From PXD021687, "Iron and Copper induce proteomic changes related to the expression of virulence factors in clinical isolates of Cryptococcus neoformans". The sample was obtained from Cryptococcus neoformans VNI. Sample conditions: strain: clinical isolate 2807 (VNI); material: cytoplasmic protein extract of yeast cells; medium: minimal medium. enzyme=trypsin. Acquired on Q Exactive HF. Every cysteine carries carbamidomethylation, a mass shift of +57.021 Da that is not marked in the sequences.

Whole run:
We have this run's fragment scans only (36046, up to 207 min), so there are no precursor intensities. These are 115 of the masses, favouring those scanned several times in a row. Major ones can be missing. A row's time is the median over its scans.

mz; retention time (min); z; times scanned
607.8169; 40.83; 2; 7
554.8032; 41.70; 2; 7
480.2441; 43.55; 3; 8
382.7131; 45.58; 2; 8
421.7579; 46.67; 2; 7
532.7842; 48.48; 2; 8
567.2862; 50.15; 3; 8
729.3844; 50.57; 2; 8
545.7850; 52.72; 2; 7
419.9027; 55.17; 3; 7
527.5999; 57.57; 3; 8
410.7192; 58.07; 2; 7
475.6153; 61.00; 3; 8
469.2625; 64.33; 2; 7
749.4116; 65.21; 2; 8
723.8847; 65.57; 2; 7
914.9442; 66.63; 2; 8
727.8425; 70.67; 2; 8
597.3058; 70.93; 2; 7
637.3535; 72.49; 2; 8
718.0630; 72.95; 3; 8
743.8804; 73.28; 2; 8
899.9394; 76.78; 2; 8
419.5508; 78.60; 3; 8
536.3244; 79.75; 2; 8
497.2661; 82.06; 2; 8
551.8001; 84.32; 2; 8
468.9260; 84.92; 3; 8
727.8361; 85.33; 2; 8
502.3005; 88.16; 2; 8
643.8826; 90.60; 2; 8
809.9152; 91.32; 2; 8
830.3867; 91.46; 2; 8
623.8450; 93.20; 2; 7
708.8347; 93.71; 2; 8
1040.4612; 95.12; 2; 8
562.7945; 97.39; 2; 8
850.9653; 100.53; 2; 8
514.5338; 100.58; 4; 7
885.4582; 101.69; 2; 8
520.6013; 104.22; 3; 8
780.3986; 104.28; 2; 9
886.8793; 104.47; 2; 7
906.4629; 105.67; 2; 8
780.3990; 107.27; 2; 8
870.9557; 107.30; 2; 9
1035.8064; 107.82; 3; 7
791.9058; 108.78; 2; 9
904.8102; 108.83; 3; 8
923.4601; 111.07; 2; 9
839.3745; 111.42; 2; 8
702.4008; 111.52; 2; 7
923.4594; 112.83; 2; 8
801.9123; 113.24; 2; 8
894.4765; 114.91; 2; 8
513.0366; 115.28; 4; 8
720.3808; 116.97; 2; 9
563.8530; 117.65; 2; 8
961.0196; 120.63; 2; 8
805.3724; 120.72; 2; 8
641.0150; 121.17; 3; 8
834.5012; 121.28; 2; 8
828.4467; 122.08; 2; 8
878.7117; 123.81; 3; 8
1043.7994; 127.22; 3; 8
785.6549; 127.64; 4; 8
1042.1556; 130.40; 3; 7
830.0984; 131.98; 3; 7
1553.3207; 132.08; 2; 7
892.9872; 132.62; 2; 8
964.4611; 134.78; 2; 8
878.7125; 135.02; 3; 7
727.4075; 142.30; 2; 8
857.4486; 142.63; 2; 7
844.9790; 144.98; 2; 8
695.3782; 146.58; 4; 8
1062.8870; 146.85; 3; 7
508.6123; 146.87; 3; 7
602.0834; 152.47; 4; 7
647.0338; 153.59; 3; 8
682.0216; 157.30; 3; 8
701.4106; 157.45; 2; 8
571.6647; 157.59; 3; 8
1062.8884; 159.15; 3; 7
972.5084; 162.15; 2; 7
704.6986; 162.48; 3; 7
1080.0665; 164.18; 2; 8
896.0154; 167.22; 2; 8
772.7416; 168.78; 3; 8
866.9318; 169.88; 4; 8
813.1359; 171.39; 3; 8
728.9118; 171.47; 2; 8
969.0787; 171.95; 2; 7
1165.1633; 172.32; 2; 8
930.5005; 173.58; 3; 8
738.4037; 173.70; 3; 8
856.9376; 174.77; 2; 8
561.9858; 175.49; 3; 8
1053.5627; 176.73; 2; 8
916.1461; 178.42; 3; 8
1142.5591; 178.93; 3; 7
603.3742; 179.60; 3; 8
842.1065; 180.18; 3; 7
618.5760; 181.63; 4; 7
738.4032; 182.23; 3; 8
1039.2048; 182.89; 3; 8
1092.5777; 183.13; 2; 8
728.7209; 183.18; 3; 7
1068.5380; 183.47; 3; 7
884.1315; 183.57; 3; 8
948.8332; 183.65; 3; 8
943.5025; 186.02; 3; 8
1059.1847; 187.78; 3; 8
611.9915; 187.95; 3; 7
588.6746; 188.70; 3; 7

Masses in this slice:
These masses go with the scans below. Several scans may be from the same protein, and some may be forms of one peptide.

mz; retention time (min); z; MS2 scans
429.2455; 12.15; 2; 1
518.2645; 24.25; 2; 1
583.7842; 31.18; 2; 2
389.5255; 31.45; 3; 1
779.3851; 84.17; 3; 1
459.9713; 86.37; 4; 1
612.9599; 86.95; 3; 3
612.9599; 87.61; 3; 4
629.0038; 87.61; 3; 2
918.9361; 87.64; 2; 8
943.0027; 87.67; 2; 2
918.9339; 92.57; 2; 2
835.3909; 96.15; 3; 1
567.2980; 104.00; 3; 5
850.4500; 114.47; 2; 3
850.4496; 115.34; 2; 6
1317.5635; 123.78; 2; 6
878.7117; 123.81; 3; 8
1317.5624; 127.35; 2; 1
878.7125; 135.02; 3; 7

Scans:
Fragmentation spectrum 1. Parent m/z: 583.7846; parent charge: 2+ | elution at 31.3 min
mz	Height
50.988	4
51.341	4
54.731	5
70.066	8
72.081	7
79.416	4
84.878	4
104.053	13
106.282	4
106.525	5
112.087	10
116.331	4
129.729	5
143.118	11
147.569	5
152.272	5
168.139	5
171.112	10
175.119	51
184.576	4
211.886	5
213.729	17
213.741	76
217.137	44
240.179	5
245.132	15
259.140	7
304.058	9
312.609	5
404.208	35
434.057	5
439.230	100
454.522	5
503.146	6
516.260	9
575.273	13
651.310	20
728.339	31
Assigned peaks: 175.119 -> y1 +R, 439.230 -> y3 +YT, 651.310 -> y5 +PD, 404.208 -> y6 2+ +R, 245.132 -> b2 +MI, 516.260 -> b4 +DR, 728.339 -> b6 +PD, 259.140 -> y2-NH3, 217.137 -> a2, 575.273 -> parent-NH3 2+, 70.066 -> P immonium, 104.053 -> M immonium, 112.087 -> R-NH3 immonium
Assignment: MIDRPDYTR
Probability: 99%

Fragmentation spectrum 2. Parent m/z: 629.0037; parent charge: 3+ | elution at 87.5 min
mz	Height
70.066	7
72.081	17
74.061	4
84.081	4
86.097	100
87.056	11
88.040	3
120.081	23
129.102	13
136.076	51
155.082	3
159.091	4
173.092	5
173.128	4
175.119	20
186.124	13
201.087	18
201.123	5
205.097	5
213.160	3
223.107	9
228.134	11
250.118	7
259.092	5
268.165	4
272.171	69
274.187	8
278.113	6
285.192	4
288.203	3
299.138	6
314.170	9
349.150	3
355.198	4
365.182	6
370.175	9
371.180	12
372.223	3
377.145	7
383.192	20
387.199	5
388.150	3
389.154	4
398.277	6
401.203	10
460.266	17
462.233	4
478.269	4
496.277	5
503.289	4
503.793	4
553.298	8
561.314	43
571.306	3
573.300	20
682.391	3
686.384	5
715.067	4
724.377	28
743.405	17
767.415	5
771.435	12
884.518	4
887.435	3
Assigned peaks: 175.119 -> y1 +R, 274.187 -> y2 +V, 460.266 -> y3 +W, 561.314 -> y4 +T, 724.377 -> y5 +Y, 887.435 -> y6 +Y, 186.124 -> b2 +GK, 285.192 -> b3 +V, 398.277 -> b4 +L, 771.435 -> b9, 884.518 -> b10 +L, 268.165 -> b3-NH3, 682.391 -> b8-H2O, 155.082 -> internal TA-H2O, 173.092 -> internal TA, 213.160 -> internal VL, 228.134 -> internal LN, 250.118 -> internal NY-CO, 278.113 -> internal NY, 462.233 -> internal ALNY, 72.081 -> V immonium, 74.061 -> T immonium, 84.081 -> K-NH3 immonium, 86.097 -> L/I immonium, 87.056 -> N immonium, 136.076 -> Y immonium, 159.091 -> W immonium
Assignment: GKVLGGSTALNYYTWVR
Probability: 99%
Looks chimeric with: EALSLGISVDPR/2 at m/z 628.84, with 201.087 -> b2, 272.171 -> y2, 314.170 -> b3, 387.199 -> y3, 401.203 -> b4, 571.306 -> b6, 573.300 -> y5, 686.384 -> y6, 743.405 -> y7

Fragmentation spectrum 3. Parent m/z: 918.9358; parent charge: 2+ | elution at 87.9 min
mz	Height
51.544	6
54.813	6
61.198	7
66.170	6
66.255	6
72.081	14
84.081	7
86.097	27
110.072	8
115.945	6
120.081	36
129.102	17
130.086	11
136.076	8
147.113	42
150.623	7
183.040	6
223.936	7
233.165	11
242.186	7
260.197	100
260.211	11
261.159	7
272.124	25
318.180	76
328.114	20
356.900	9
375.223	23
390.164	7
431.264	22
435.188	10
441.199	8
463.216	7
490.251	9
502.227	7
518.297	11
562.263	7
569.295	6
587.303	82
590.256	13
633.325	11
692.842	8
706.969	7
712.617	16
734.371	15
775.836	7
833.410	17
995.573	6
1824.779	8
Assigned peaks: 147.113 -> y1 +K, 260.197 -> y2 +I, 375.223 -> y3 +D, 490.251 -> y4 +D, 587.303 -> y5 +P, 734.371 -> y6 +F, 692.842 -> y12 2+, 590.256 -> b5, 129.102 -> y1-H2O, 130.086 -> y1-NH3, 242.186 -> y2-H2O, 569.295 -> y5-H2O, 272.124 -> b3-H2O, 435.188 -> b4-H2O, 562.263 -> a5, 233.165 -> internal LF-CO, 261.159 -> internal LF, 318.180 -> internal GLF, 328.114 -> internal PDD, 431.264 -> internal LGLF, 441.199 -> internal PDDI, 84.081 -> K-NH3 immonium, 86.097 -> L/I immonium, 110.072 -> H immonium, 120.081 -> F immonium, 136.076 -> Y immonium
Assignment: STTYHDDLGLFPDDIK
Probability: 99%

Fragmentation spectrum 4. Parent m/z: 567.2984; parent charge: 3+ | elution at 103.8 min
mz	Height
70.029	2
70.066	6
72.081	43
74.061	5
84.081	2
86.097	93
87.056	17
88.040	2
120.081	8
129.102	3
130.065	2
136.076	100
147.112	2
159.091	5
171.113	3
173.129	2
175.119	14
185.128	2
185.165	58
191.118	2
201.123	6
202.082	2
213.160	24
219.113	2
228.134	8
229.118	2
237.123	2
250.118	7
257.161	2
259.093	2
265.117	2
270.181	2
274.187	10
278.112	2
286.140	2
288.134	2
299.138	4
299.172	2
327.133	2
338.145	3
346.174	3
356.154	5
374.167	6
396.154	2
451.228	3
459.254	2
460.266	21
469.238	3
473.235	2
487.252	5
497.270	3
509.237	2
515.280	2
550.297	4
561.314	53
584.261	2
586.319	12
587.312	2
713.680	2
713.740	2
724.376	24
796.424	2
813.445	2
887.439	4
Against scan 2, this peptide measures about 185.12 Da lighter. Recurring here: scan 2's y1, y2, y3, y4, y5 and y6. Moved by the same mass: scan 2's b4 to 213.160 (b2 here), b9 to 586.319 (b7 here).
Assigned peaks: 175.119 -> y1 +R, 274.187 -> y2 +V, 460.266 -> y3 +W, 561.314 -> y4 +T, 724.376 -> y5 +Y, 887.439 -> y6 +Y, 213.160 -> b2 +VL, 270.181 -> b3 +G, 515.280 -> b6 +GST, 586.319 -> b7 +A, 813.445 -> b9 +LN, 257.161 -> y2-NH3, 497.270 -> b6-H2O, 796.424 -> b9-NH3, 185.165 -> a2, 171.113 -> internal LG, 185.128 -> internal AL, 202.082 -> internal GGS, 228.134 -> internal LN, 237.123 -> internal YT-CO, 250.118 -> internal NY-CO, 265.117 -> internal YT, 278.112 -> internal NY, 288.134 -> internal TW, 299.138 -> internal YY-CO, 299.172 -> internal ALN, 327.133 -> internal YY, 72.081 -> V immonium, 74.061 -> T immonium, 86.097 -> L/I immonium, 87.056 -> N immonium, 136.076 -> Y immonium, 159.091 -> W immonium
Assignment: VLGGSTALNYYTWVR
Probability: 99%

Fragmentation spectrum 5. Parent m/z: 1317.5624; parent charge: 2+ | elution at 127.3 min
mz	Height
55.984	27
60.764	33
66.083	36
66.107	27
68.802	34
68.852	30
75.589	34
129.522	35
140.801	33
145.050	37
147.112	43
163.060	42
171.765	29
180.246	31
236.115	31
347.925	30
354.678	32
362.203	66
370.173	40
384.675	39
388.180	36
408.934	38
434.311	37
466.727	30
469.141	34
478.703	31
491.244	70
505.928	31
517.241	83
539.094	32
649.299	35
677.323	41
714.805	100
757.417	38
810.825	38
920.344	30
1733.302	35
Assigned peaks: 147.112 -> y1 +K, 362.203 -> y3 +NT, 491.244 -> y4 +E, 677.323 -> y5 +W, 388.180 -> b5, 370.173 -> b5-H2O, 517.241 -> b6-H2O
Assignment: GSAATFNDWEEFGGSTWNWENTK
Probability: 90%

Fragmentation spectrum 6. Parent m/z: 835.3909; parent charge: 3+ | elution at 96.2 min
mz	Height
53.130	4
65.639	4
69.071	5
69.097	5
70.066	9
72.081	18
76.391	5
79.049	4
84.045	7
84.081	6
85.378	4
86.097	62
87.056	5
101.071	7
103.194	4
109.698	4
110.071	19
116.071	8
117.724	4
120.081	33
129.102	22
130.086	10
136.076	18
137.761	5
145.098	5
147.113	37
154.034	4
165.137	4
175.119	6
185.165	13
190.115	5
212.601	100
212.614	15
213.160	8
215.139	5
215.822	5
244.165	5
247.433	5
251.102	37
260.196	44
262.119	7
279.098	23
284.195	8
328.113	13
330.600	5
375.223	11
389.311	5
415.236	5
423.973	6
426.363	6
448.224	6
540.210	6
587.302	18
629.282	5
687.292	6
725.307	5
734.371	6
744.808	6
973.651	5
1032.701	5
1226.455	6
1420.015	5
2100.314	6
Relative to scan 3, the neutral mass is about 667.29 Da heavier. Recurring here: scan 3's y1, y2, y3, y5 and y6.
Assigned peaks: 147.113 -> y1 +K, 260.196 -> y2 +I, 375.223 -> y3 +D, 587.302 -> y5 +PD, 734.371 -> y6 +F, 279.098 -> b2 +DY, 540.210 -> b4 +FN, 629.282 -> b10 2+, 129.102 -> y1-H2O, 130.086 -> y1-NH3, 251.102 -> a2, 262.119 -> internal FN, 284.195 -> internal LGL, 328.113 -> internal PDD, 415.236 -> internal GLFP, 70.066 -> P immonium, 84.081 -> K-NH3 immonium, 86.097 -> L/I immonium, 87.056 -> N immonium, 110.071 -> H immonium, 120.081 -> F immonium, 136.076 -> Y immonium
Assignment: DYFNKSTTYHDDLGLFPDDIK
Probability: 90%

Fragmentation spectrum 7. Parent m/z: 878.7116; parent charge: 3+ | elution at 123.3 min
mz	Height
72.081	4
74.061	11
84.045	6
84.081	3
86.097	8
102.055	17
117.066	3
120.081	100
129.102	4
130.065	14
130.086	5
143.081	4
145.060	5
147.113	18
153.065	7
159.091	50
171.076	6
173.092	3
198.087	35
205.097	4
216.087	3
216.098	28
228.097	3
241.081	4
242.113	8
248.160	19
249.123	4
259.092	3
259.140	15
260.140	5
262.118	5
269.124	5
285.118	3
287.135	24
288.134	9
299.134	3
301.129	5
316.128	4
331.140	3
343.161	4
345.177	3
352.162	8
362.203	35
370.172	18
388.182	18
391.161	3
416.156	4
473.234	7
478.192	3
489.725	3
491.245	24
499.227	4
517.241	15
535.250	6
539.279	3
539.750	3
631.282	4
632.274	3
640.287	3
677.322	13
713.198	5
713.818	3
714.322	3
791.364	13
Same neutral mass as scan 5, at another charge, but 4 min earlier. The peaks in common include scan 5's b5, y1, y3, y4 and y5.
Assigned peaks: 147.113 -> y1 +K, 74.061 -> y1 2+, 248.160 -> y2 +T, 362.203 -> y3 +N, 491.245 -> y4 +E, 677.322 -> y5 +W, 791.364 -> y6 +N, 539.750 -> y8 2+ +TW, 640.287 -> y11 2+ +GGS, 713.818 -> y12 2+ +F, 145.060 -> b2 +GS, 216.098 -> b3 +A, 287.135 -> b4 +A, 388.182 -> b5 +T, 535.250 -> b6 +F, 129.102 -> y1-H2O, 130.086 -> y1-NH3, 345.177 -> y3-NH3, 173.092 -> y3-NH3 2+, 473.234 -> y4-H2O, 198.087 -> b3-H2O, 269.124 -> b4-H2O, 370.172 -> b5-H2O, 517.241 -> b6-H2O, 631.282 -> b7-H2O, 117.066 -> a2, 259.140 -> a4, 143.081 -> internal AA, 205.097 -> internal FG, 241.081 -> internal EE-H2O, 249.123 -> internal TF, 259.092 -> internal EE, 260.140 -> internal TW-CO, 262.118 -> internal FN, 288.134 -> internal TW, 301.129 -> internal WN, 316.128 -> internal WE, 391.161 -> internal EFGG, 416.156 -> internal NDW, 478.192 -> internal TFND, 84.045 -> E-H2O immonium, 84.081 -> K-NH3 immonium, 102.055 -> E immonium, 120.081 -> F immonium, 159.091 -> W immonium, 714.322 -> y12 2+ isotope
Assignment: GSAATFNDWEEFGGSTWNWENTK
Probability: 99%

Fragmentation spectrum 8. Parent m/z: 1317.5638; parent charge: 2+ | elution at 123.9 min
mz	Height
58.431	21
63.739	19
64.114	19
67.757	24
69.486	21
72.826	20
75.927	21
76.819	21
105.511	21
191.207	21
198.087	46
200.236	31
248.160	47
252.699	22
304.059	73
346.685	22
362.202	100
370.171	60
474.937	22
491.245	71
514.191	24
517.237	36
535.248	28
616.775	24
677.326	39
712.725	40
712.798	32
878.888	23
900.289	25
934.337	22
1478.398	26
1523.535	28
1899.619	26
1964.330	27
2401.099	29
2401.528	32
Same neutral mass as scan 7, at another charge. Recurring here: scan 7's b6, y2, y3, y4 and y5.
Assigned peaks: 248.160 -> y2 +TK, 362.202 -> y3 +N, 491.245 -> y4 +E, 677.326 -> y5 +W, 535.248 -> b6, 198.087 -> b3-H2O, 370.171 -> b5-H2O, 517.237 -> b6-H2O
Assignment: GSAATFNDWEEFGGSTWNWENTK
Probability: 60%
Other contenders: another sequence or form, 40%

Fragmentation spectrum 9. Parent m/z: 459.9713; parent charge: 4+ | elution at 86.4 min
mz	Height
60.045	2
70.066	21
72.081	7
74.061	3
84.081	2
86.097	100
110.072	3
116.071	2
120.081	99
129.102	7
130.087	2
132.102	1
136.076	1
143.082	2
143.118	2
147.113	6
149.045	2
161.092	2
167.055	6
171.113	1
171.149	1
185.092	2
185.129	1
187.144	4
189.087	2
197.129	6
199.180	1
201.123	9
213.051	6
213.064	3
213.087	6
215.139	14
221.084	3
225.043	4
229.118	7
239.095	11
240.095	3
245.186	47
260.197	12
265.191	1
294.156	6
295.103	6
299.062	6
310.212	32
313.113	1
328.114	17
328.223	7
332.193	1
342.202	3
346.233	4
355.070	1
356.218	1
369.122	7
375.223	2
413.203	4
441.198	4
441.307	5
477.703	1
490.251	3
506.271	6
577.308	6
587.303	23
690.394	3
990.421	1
Same neutral mass as scan 3, at another charge, but 2 min earlier. Shared peaks include that scan's y1, y2, y3, y4 and y5.
Assigned peaks: 147.113 -> y1 +K, 74.061 -> y1 2+, 260.197 -> y2 +I, 375.223 -> y3 +D, 490.251 -> y4 +D, 587.303 -> y5 +P, 294.156 -> y5 2+, 189.087 -> b2 +ST, 990.421 -> b9, 129.102 -> y1-H2O, 130.087 -> y1-NH3, 60.045 -> a1, 161.092 -> a2, 143.118 -> internal LG-CO, 171.113 -> internal LG, 185.092 -> internal PD-CO, 201.123 -> internal DL-CO, 213.087 -> internal PD, 229.118 -> internal DL, 328.114 -> internal PDD, 441.198 -> internal PDDI, 70.066 -> P immonium, 84.081 -> K-NH3 immonium, 86.097 -> L/I immonium, 110.072 -> H immonium, 120.081 -> F immonium, 136.076 -> Y immonium
Assignment: STTYHDDLGLFPDDIK
Probability: 90%

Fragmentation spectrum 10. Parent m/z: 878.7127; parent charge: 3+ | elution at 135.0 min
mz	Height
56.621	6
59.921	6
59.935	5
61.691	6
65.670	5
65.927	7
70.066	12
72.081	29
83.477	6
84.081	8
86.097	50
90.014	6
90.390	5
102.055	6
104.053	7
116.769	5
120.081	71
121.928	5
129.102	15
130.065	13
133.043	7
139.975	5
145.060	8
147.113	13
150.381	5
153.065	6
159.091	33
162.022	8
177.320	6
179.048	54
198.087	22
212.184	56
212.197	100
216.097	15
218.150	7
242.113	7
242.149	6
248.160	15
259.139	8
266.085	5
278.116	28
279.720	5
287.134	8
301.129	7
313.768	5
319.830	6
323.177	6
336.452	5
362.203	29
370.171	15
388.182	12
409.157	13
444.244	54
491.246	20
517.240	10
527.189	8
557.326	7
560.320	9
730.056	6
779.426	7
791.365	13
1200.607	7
Same precursor as scan 7, but 12 min later. Shared peaks include that scan's b3, b4, b5, y1, y2, y3, y4 and y6.
Assigned peaks: 147.113 -> y1 +K, 248.160 -> y2 +T, 362.203 -> y3 +N, 491.246 -> y4 +E, 791.365 -> y6 +NW, 145.060 -> b2 +GS, 216.097 -> b3 +A, 287.134 -> b4 +A, 388.182 -> b5 +T, 129.102 -> y1-H2O, 198.087 -> b3-H2O, 370.171 -> b5-H2O, 517.240 -> b6-H2O, 259.139 -> a4, 84.081 -> K-NH3 immonium, 102.055 -> E immonium, 120.081 -> F immonium, 159.091 -> W immonium
Assignment: GSAATFNDWEEFGGSTWNWENTK
Probability: 90%

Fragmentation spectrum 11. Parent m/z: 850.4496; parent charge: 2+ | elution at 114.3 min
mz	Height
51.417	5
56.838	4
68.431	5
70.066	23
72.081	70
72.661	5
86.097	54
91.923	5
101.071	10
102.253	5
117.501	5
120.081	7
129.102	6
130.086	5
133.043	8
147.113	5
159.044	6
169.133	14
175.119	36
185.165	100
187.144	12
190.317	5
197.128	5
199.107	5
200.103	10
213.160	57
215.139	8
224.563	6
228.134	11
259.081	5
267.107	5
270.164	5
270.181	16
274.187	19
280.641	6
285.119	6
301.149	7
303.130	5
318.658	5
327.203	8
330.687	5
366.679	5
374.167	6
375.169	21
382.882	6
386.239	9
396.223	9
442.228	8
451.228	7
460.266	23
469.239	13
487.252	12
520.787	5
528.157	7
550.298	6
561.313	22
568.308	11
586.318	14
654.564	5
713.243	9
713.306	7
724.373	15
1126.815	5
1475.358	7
The same neutral mass as scan 4, at another charge, but 10 min later. Shared peaks include that scan's b2, b3, b7, y1, y2, y3, y4 and y5.
Assigned peaks: 175.119 -> y1 +R, 274.187 -> y2 +V, 460.266 -> y3 +W, 561.313 -> y4 +T, 724.373 -> y5 +Y, 213.160 -> b2 +VL, 270.181 -> b3 +G, 327.203 -> b4 +G, 586.318 -> b7 +STA, 396.223 -> b5-H2O, 568.308 -> b7-H2O, 185.165 -> a2, 228.134 -> internal LN, 303.130 -> internal GGST, 72.081 -> V immonium, 86.097 -> L/I immonium
Assignment: VLGGSTALNYYTWVR
Probability: 90%

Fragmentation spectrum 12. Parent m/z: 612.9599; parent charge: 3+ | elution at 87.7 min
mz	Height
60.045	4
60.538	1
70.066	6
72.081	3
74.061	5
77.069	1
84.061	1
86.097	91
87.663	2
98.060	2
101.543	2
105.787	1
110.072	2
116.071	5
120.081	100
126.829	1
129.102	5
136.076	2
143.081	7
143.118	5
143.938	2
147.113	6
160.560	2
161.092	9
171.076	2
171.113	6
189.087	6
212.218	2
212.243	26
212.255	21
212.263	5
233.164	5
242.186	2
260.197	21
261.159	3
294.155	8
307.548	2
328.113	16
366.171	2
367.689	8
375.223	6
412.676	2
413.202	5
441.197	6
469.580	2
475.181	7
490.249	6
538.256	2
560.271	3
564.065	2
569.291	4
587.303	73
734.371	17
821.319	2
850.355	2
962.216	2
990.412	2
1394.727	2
Same neutral mass as scan 3, in a different charge state and at about the same time. Shared peaks include that scan's y1, y2, y3, y4, y5 and y6.
Assigned peaks: 147.113 -> y1 +K, 74.061 -> y1 2+, 260.197 -> y2 +I, 375.223 -> y3 +D, 490.249 -> y4 +D, 587.303 -> y5 +P, 294.155 -> y5 2+, 734.371 -> y6 +F, 367.689 -> y6 2+, 189.087 -> b2 +ST, 990.412 -> b9, 129.102 -> y1-H2O, 242.186 -> y2-H2O, 569.291 -> y5-H2O, 171.076 -> b2-H2O, 60.045 -> a1, 161.092 -> a2, 143.118 -> internal LG-CO, 171.113 -> internal LG, 233.164 -> internal LF-CO, 261.159 -> internal LF, 328.113 -> internal PDD, 441.197 -> internal PDDI, 475.181 -> internal FPDD, 70.066 -> P immonium, 86.097 -> L/I immonium, 110.072 -> H immonium, 120.081 -> F immonium, 136.076 -> Y immonium
Assignment: STTYHDDLGLFPDDIK
Probability: 99%

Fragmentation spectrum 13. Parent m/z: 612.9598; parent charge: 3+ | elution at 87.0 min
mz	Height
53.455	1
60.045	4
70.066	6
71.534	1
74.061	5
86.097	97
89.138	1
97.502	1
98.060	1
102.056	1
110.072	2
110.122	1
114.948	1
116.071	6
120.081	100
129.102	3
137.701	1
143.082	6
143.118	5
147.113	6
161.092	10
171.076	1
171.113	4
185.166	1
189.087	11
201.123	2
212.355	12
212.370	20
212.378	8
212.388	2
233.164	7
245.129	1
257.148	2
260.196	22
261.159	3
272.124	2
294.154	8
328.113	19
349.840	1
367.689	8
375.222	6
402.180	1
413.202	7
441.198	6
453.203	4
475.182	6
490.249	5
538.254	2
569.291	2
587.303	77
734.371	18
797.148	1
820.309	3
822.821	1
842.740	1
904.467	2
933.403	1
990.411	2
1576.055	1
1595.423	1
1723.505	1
Same precursor as scan 12. The peaks in common include scan 12's y1 2+, y2, y3, y4, y5, y5 2+, y6 and y6 2+.
Assigned peaks: 147.113 -> y1 +K, 74.061 -> y1 2+, 260.196 -> y2 +I, 375.222 -> y3 +D, 490.249 -> y4 +D, 587.303 -> y5 +P, 294.154 -> y5 2+, 734.371 -> y6 +F, 367.689 -> y6 2+, 904.467 -> y8 +GL, 189.087 -> b2 +ST, 820.309 -> b7, 990.411 -> b9 +LG, 129.102 -> y1-H2O, 569.291 -> y5-H2O, 171.076 -> b2-H2O, 272.124 -> b3-H2O, 60.045 -> a1, 161.092 -> a2, 143.118 -> internal LG-CO, 171.113 -> internal LG, 233.164 -> internal LF-CO, 245.129 -> internal FP, 261.159 -> internal LF, 328.113 -> internal PDD, 402.180 -> internal TYH, 441.198 -> internal PDDI, 475.182 -> internal FPDD, 70.066 -> P immonium, 86.097 -> L/I immonium, 110.072 -> H immonium, 120.081 -> F immonium
Assignment: STTYHDDLGLFPDDIK
Probability: 99%

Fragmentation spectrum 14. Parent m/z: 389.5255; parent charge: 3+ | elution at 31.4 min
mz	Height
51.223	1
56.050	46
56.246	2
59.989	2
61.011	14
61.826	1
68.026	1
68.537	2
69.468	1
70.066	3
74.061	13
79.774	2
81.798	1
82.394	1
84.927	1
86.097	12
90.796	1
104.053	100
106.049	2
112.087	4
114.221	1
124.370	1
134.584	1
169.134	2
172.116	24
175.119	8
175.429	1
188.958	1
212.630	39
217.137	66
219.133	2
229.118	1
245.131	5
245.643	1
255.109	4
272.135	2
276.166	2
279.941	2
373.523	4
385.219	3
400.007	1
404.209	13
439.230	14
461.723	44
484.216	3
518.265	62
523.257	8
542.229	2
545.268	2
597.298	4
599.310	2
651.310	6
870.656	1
The same neutral mass as scan 1, at another charge and at about the same time. Shared peaks include scan 1's b2, y1, y3, y5 and y6 2+.
Assigned peaks: 175.119 -> y1 +R, 276.166 -> y2 +T, 439.230 -> y3 +Y, 651.310 -> y5 +PD, 404.209 -> y6 2+ +R, 461.723 -> y7 2+ +D, 518.265 -> y8 2+ +I, 245.131 -> b2 +MI, 217.137 -> a2, 229.118 -> internal ID, 272.135 -> internal DR, 385.219 -> internal IDR, 484.216 -> internal DRPD, 70.066 -> P immonium, 74.061 -> T immonium, 86.097 -> L/I immonium, 104.053 -> M immonium, 112.087 -> R-NH3 immonium
Assignment: MIDRPDYTR
Probability: 99%

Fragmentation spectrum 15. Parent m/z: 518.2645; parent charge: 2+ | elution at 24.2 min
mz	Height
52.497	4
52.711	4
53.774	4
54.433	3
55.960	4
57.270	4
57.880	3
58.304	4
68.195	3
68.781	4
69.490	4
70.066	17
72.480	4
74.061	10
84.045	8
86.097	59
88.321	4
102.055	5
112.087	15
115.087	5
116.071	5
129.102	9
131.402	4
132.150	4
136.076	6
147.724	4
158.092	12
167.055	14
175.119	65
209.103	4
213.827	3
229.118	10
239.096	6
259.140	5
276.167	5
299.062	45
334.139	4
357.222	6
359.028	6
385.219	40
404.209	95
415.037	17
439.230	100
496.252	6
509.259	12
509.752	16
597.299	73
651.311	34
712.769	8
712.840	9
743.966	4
Relative to scan 1, the neutral mass is about 131.04 Da lighter. Recurring here: that scan's y1, y3, y5 and y6 2+. Moved by the same mass: scan 1's b4 to 385.219 (b3 here), b6 to 597.299 (b5 here).
Assigned peaks: 175.119 -> y1 +R, 276.167 -> y2 +T, 439.230 -> y3 +Y, 651.311 -> y5 +PD, 404.209 -> y6 2+ +R, 229.118 -> b2 +ID, 385.219 -> b3 +R, 597.299 -> b5 +PD, 158.092 -> y1-NH3, 259.140 -> y2-NH3, 357.222 -> a3, 509.259 -> parent-H2O 2+, 509.752 -> parent-NH3 2+, 70.066 -> P immonium, 74.061 -> T immonium, 86.097 -> L/I immonium, 112.087 -> R-NH3 immonium, 136.076 -> Y immonium
Assignment: IDRPDYTR
Probability: 95%

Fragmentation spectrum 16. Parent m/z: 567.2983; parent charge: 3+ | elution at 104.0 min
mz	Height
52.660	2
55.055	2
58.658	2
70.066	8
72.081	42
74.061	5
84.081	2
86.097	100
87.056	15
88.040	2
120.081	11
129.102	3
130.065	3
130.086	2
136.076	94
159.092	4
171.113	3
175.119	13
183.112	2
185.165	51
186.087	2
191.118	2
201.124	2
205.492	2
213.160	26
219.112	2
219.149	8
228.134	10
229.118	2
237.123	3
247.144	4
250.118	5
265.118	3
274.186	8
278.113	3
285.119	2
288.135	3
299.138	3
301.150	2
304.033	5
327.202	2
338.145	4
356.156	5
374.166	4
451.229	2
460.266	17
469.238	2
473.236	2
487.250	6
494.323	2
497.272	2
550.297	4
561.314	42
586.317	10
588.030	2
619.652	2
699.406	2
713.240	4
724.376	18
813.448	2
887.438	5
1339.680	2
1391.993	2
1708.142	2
The same precursor as scan 4 and at about the same time. The peaks in common include that scan's b7, b9, y1, y2, y3, y4, y5 and y6.
Assigned peaks: 175.119 -> y1 +R, 274.186 -> y2 +V, 460.266 -> y3 +W, 561.314 -> y4 +T, 724.376 -> y5 +Y, 887.438 -> y6 +Y, 213.160 -> b2 +VL, 327.202 -> b4 +GG, 586.317 -> b7 +STA, 699.406 -> b8 +L, 813.448 -> b9 +N, 497.272 -> b6-H2O, 185.165 -> a2, 171.113 -> internal LG, 228.134 -> internal LN, 237.123 -> internal YT-CO, 250.118 -> internal NY-CO, 265.118 -> internal YT, 278.113 -> internal NY, 288.135 -> internal TW, 72.081 -> V immonium, 74.061 -> T immonium, 86.097 -> L/I immonium, 87.056 -> N immonium, 136.076 -> Y immonium, 159.092 -> W immonium
Assignment: VLGGSTALNYYTWVR
Probability: 99%

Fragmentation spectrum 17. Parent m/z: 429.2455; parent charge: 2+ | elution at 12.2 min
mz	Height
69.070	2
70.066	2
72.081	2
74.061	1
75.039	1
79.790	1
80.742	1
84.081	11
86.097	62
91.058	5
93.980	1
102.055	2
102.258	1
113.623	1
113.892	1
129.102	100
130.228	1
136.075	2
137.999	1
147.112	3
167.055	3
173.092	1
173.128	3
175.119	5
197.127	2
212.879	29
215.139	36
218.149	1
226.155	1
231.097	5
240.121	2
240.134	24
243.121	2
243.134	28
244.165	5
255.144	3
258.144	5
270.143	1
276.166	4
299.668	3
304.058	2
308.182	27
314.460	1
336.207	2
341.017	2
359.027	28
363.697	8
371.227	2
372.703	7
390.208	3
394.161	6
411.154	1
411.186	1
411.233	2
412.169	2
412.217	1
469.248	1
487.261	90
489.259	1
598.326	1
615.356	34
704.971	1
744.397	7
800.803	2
Assigned peaks: 175.119 -> y1 +R, 276.166 -> y2 +T, 390.208 -> y3 +N, 487.261 -> y4 +P, 615.356 -> y5 +K, 308.182 -> y5 2+, 744.397 -> y6 +E, 372.703 -> y6 2+, 243.134 -> b2 +IE, 371.227 -> b3 +K, 469.248 -> y4-H2O, 598.326 -> y5-NH3, 299.668 -> y5-NH3 2+, 363.697 -> y6-H2O 2+, 215.139 -> a2, 226.155 -> internal KP, 240.134 -> internal EK-H2O, 258.144 -> internal EK, 70.066 -> P immonium, 74.061 -> T immonium, 84.081 -> K-NH3 immonium, 86.097 -> L/I immonium, 102.055 -> E immonium
Assignment: IEKPNTR
Probability: 99%

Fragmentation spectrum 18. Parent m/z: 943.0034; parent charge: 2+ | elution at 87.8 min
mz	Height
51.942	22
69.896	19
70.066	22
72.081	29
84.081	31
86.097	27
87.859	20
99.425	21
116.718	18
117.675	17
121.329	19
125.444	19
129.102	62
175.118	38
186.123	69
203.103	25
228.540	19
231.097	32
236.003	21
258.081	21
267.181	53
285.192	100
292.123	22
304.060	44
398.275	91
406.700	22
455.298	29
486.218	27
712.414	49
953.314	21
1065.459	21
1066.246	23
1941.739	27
The same neutral mass as scan 2, in a different charge state and at about the same time. The peaks in common include that scan's b2, b3, b4 and y1.
Assigned peaks: 175.118 -> y1 +R, 186.123 -> b2 +GK, 285.192 -> b3 +V, 398.275 -> b4 +L, 455.298 -> b5 +G, 267.181 -> b3-H2O, 72.081 -> V immonium, 84.081 -> K-NH3 immonium, 86.097 -> L/I immonium
Assignment: GKVLGGSTALNYYTWVR
Probability: 90%

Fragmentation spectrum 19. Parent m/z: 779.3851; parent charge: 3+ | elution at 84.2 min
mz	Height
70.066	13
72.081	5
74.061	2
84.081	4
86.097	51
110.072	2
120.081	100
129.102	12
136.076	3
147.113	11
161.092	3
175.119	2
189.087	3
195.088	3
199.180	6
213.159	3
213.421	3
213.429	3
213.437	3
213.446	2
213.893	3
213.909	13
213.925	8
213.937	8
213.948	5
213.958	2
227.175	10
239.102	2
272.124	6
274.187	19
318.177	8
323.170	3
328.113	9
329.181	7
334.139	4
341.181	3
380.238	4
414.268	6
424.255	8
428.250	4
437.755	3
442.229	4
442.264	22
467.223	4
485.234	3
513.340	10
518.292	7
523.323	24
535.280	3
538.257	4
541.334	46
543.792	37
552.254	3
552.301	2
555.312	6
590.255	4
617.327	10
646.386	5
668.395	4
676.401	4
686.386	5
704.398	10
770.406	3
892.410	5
Compared with scan 12, this peptide measures about 499.28 Da heavier. Shared peaks include scan 12's b2, y1 and y1 2+. Moved by the same mass, divided by the ion's charge: scan 12's y5 2+ to 543.792 (y10 2+ here), y6 2+ to 617.327 (y11 2+ here).
Assigned peaks: 147.113 -> y1 +K, 74.061 -> y1 2+, 318.177 -> y3 +GN, 518.292 -> y5 +SI, 646.386 -> y6 +K, 380.238 -> y7 2+ +I, 437.755 -> y8 2+ +D, 543.792 -> y10 2+ +PD, 617.327 -> y11 2+ +F, 189.087 -> b2 +ST, 590.255 -> b5 +TYH, 552.254 -> b10 2+, 129.102 -> y1-H2O, 535.280 -> y10-NH3 2+, 272.124 -> b3-H2O, 161.092 -> a2, 328.113 -> internal PDD, 70.066 -> P immonium, 84.081 -> K-NH3 immonium, 86.097 -> L/I immonium, 110.072 -> H immonium, 120.081 -> F immonium, 136.076 -> Y immonium
Assignment: STTYHDDLGLFPDDIKSIGNK
Probability: 99%

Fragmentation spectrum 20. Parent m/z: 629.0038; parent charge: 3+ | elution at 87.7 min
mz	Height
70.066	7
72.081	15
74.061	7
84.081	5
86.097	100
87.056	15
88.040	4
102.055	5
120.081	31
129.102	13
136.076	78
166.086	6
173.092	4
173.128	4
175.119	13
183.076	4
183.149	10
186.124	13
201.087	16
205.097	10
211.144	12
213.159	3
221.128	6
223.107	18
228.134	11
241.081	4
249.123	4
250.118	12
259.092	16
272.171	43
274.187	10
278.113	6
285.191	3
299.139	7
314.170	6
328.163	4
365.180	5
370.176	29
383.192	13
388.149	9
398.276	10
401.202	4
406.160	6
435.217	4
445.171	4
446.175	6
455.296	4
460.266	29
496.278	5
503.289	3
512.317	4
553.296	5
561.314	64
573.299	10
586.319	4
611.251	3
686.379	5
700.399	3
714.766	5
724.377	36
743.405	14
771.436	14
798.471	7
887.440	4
Same precursor as scan 2 and at about the same time. Shared peaks include scan 2's b4, b9, y1, y2, y3, y4, y5 and y6.
Assigned peaks: 175.119 -> y1 +R, 274.187 -> y2 +V, 460.266 -> y3 +W, 561.314 -> y4 +T, 724.377 -> y5 +Y, 887.440 -> y6 +Y, 186.124 -> b2 +GK, 285.191 -> b3 +V, 398.276 -> b4 +L, 455.296 -> b5 +G, 512.317 -> b6 +G, 700.399 -> b8 +ST, 771.436 -> b9 +A, 435.217 -> y6-H2O 2+, 173.092 -> internal TA, 213.159 -> internal VL, 228.134 -> internal LN, 250.118 -> internal NY-CO, 278.113 -> internal NY, 72.081 -> V immonium, 74.061 -> T immonium, 84.081 -> K-NH3 immonium, 86.097 -> L/I immonium, 87.056 -> N immonium, 136.076 -> Y immonium
Assignment: GKVLGGSTALNYYTWVR
Probability: 99%
Looks chimeric with: EALSLGISVDPR/2 at m/z 628.84, with 201.087 -> b2, 272.171 -> y2, 314.170 -> b3, 401.202 -> b4, 573.299 -> y5, 686.379 -> y6, 743.405 -> y7

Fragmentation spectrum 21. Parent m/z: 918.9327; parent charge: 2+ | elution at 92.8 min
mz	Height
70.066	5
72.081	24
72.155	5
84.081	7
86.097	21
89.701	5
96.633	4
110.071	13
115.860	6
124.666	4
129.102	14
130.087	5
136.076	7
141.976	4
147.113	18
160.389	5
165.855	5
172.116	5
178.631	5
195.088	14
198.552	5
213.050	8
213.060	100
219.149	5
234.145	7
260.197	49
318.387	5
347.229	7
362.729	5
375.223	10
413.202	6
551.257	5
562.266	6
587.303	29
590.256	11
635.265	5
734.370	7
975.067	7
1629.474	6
Same neutral mass as scan 9, at another charge, but 6 min later. The peaks in common include scan 9's y1, y2, y3 and y5.
Assigned peaks: 147.113 -> y1 +K, 260.197 -> y2 +I, 375.223 -> y3 +D, 587.303 -> y5 +PD, 734.370 -> y6 +F, 590.256 -> b5, 129.102 -> y1-H2O, 130.087 -> y1-NH3, 70.066 -> P immonium, 84.081 -> K-NH3 immonium, 86.097 -> L/I immonium, 110.071 -> H immonium, 136.076 -> Y immonium
Assignment: STTYHDDLGLFPDDIK
Probability: 90%

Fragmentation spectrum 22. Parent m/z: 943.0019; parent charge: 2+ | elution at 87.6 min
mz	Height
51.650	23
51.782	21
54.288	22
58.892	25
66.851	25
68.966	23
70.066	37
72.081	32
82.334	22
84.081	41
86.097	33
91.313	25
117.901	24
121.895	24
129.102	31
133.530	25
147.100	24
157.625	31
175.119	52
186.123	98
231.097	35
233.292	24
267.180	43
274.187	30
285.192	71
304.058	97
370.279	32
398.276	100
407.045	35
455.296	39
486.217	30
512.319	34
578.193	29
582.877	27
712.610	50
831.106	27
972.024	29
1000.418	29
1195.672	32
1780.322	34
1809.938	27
Same neutral mass as scan 2, in a different charge state and at about the same time. The peaks in common include that scan's b2, b3, b4, y1 and y2.
Assigned peaks: 175.119 -> y1 +R, 274.187 -> y2 +V, 186.123 -> b2 +GK, 285.192 -> b3 +V, 398.276 -> b4 +L, 455.296 -> b5 +G, 512.319 -> b6 +G, 267.180 -> b3-H2O, 370.279 -> a4, 72.081 -> V immonium, 84.081 -> K-NH3 immonium, 86.097 -> L/I immonium
Assignment: GKVLGGSTALNYYTWVR
Probability: 90%

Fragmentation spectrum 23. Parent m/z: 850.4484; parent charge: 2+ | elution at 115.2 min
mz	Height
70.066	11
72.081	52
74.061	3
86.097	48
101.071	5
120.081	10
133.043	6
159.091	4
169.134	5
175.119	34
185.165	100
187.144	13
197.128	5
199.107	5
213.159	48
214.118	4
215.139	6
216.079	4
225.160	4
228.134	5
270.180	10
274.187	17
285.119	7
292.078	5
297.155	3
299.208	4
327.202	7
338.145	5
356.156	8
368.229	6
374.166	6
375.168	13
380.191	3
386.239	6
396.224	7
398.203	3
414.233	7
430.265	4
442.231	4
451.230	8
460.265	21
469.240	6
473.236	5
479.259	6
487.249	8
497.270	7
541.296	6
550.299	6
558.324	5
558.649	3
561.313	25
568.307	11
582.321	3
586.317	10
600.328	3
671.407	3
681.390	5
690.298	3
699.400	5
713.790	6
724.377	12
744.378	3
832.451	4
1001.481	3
Same precursor as scan 11. Recurring here: scan 11's b3, b4, b7, y1, y2, y3, y4 and y5.
Assigned peaks: 175.119 -> y1 +R, 274.187 -> y2 +V, 460.265 -> y3 +W, 561.313 -> y4 +T, 724.377 -> y5 +Y, 1001.481 -> y7 +NY, 213.159 -> b2 +VL, 270.180 -> b3 +G, 327.202 -> b4 +G, 414.233 -> b5 +S, 586.317 -> b7 +TA, 699.400 -> b8 +L, 396.224 -> b5-H2O, 497.270 -> b6-H2O, 568.307 -> b7-H2O, 681.390 -> b8-H2O, 185.165 -> a2, 299.208 -> a4, 386.239 -> a5, 558.324 -> a7, 671.407 -> a8, 228.134 -> internal LN, 72.081 -> V immonium, 74.061 -> T immonium, 86.097 -> L/I immonium, 159.091 -> W immonium
Assignment: VLGGSTALNYYTWVR
Probability: 90%

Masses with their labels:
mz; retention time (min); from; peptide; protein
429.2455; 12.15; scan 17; IEKPNTR; Glucose-methanol-choline oxidoreductase (J9VS38)
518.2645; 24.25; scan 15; IDRPDYTR; Glucose-methanol-choline oxidoreductase (J9VS38)
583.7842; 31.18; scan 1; MIDRPDYTR; Glucose-methanol-choline oxidoreductase (J9VS38)
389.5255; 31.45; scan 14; MIDRPDYTR; Glucose-methanol-choline oxidoreductase (J9VS38)
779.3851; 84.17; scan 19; STTYHDDLGLFPDDIKSIGNK; Glucose-methanol-choline oxidoreductase (J9VS38)
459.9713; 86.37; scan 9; STTYHDDLGLFPDDIK; Glucose-methanol-choline oxidoreductase (J9VS38)
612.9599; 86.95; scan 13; STTYHDDLGLFPDDIK; Glucose-methanol-choline oxidoreductase (J9VS38)
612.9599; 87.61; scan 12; STTYHDDLGLFPDDIK; Glucose-methanol-choline oxidoreductase (J9VS38)
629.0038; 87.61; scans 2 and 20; GKVLGGSTALNYYTWVR; Glucose-methanol-choline oxidoreductase (J9VS38)
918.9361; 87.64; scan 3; STTYHDDLGLFPDDIK; Glucose-methanol-choline oxidoreductase (J9VS38)
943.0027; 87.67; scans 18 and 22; GKVLGGSTALNYYTWVR; Glucose-methanol-choline oxidoreductase (J9VS38)
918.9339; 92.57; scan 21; STTYHDDLGLFPDDIK; Glucose-methanol-choline oxidoreductase (J9VS38)
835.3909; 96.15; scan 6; DYFNKSTTYHDDLGLFPDDIK; Glucose-methanol-choline oxidoreductase (J9VS38)
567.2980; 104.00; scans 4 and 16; VLGGSTALNYYTWVR; Glucose-methanol-choline oxidoreductase (J9VS38)
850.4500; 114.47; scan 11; VLGGSTALNYYTWVR; Glucose-methanol-choline oxidoreductase (J9VS38)
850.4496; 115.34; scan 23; VLGGSTALNYYTWVR; Glucose-methanol-choline oxidoreductase (J9VS38)
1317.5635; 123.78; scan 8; GSAATFNDWEEFGGSTWNWENTK (uncertain); Glucose-methanol-choline oxidoreductase (J9VS38), if the peptide is right
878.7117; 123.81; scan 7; GSAATFNDWEEFGGSTWNWENTK; Glucose-methanol-choline oxidoreductase (J9VS38)
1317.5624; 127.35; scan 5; GSAATFNDWEEFGGSTWNWENTK; Glucose-methanol-choline oxidoreductase (J9VS38)
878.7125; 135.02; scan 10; GSAATFNDWEEFGGSTWNWENTK; Glucose-methanol-choline oxidoreductase (J9VS38)

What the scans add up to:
- Scans 1, 2, 3, 4, 5, 6, 7, 9, 10, 11, 12, 13, 14, 15, 16, 17, 18, 19, 20, 21, 22 and 23: 9 peptides of Glucose-methanol-choline oxidoreductase (CNAG_05258, J9VS38). These scans cover residues 79-160 of its 588 residues. Scan 8 may belong here too.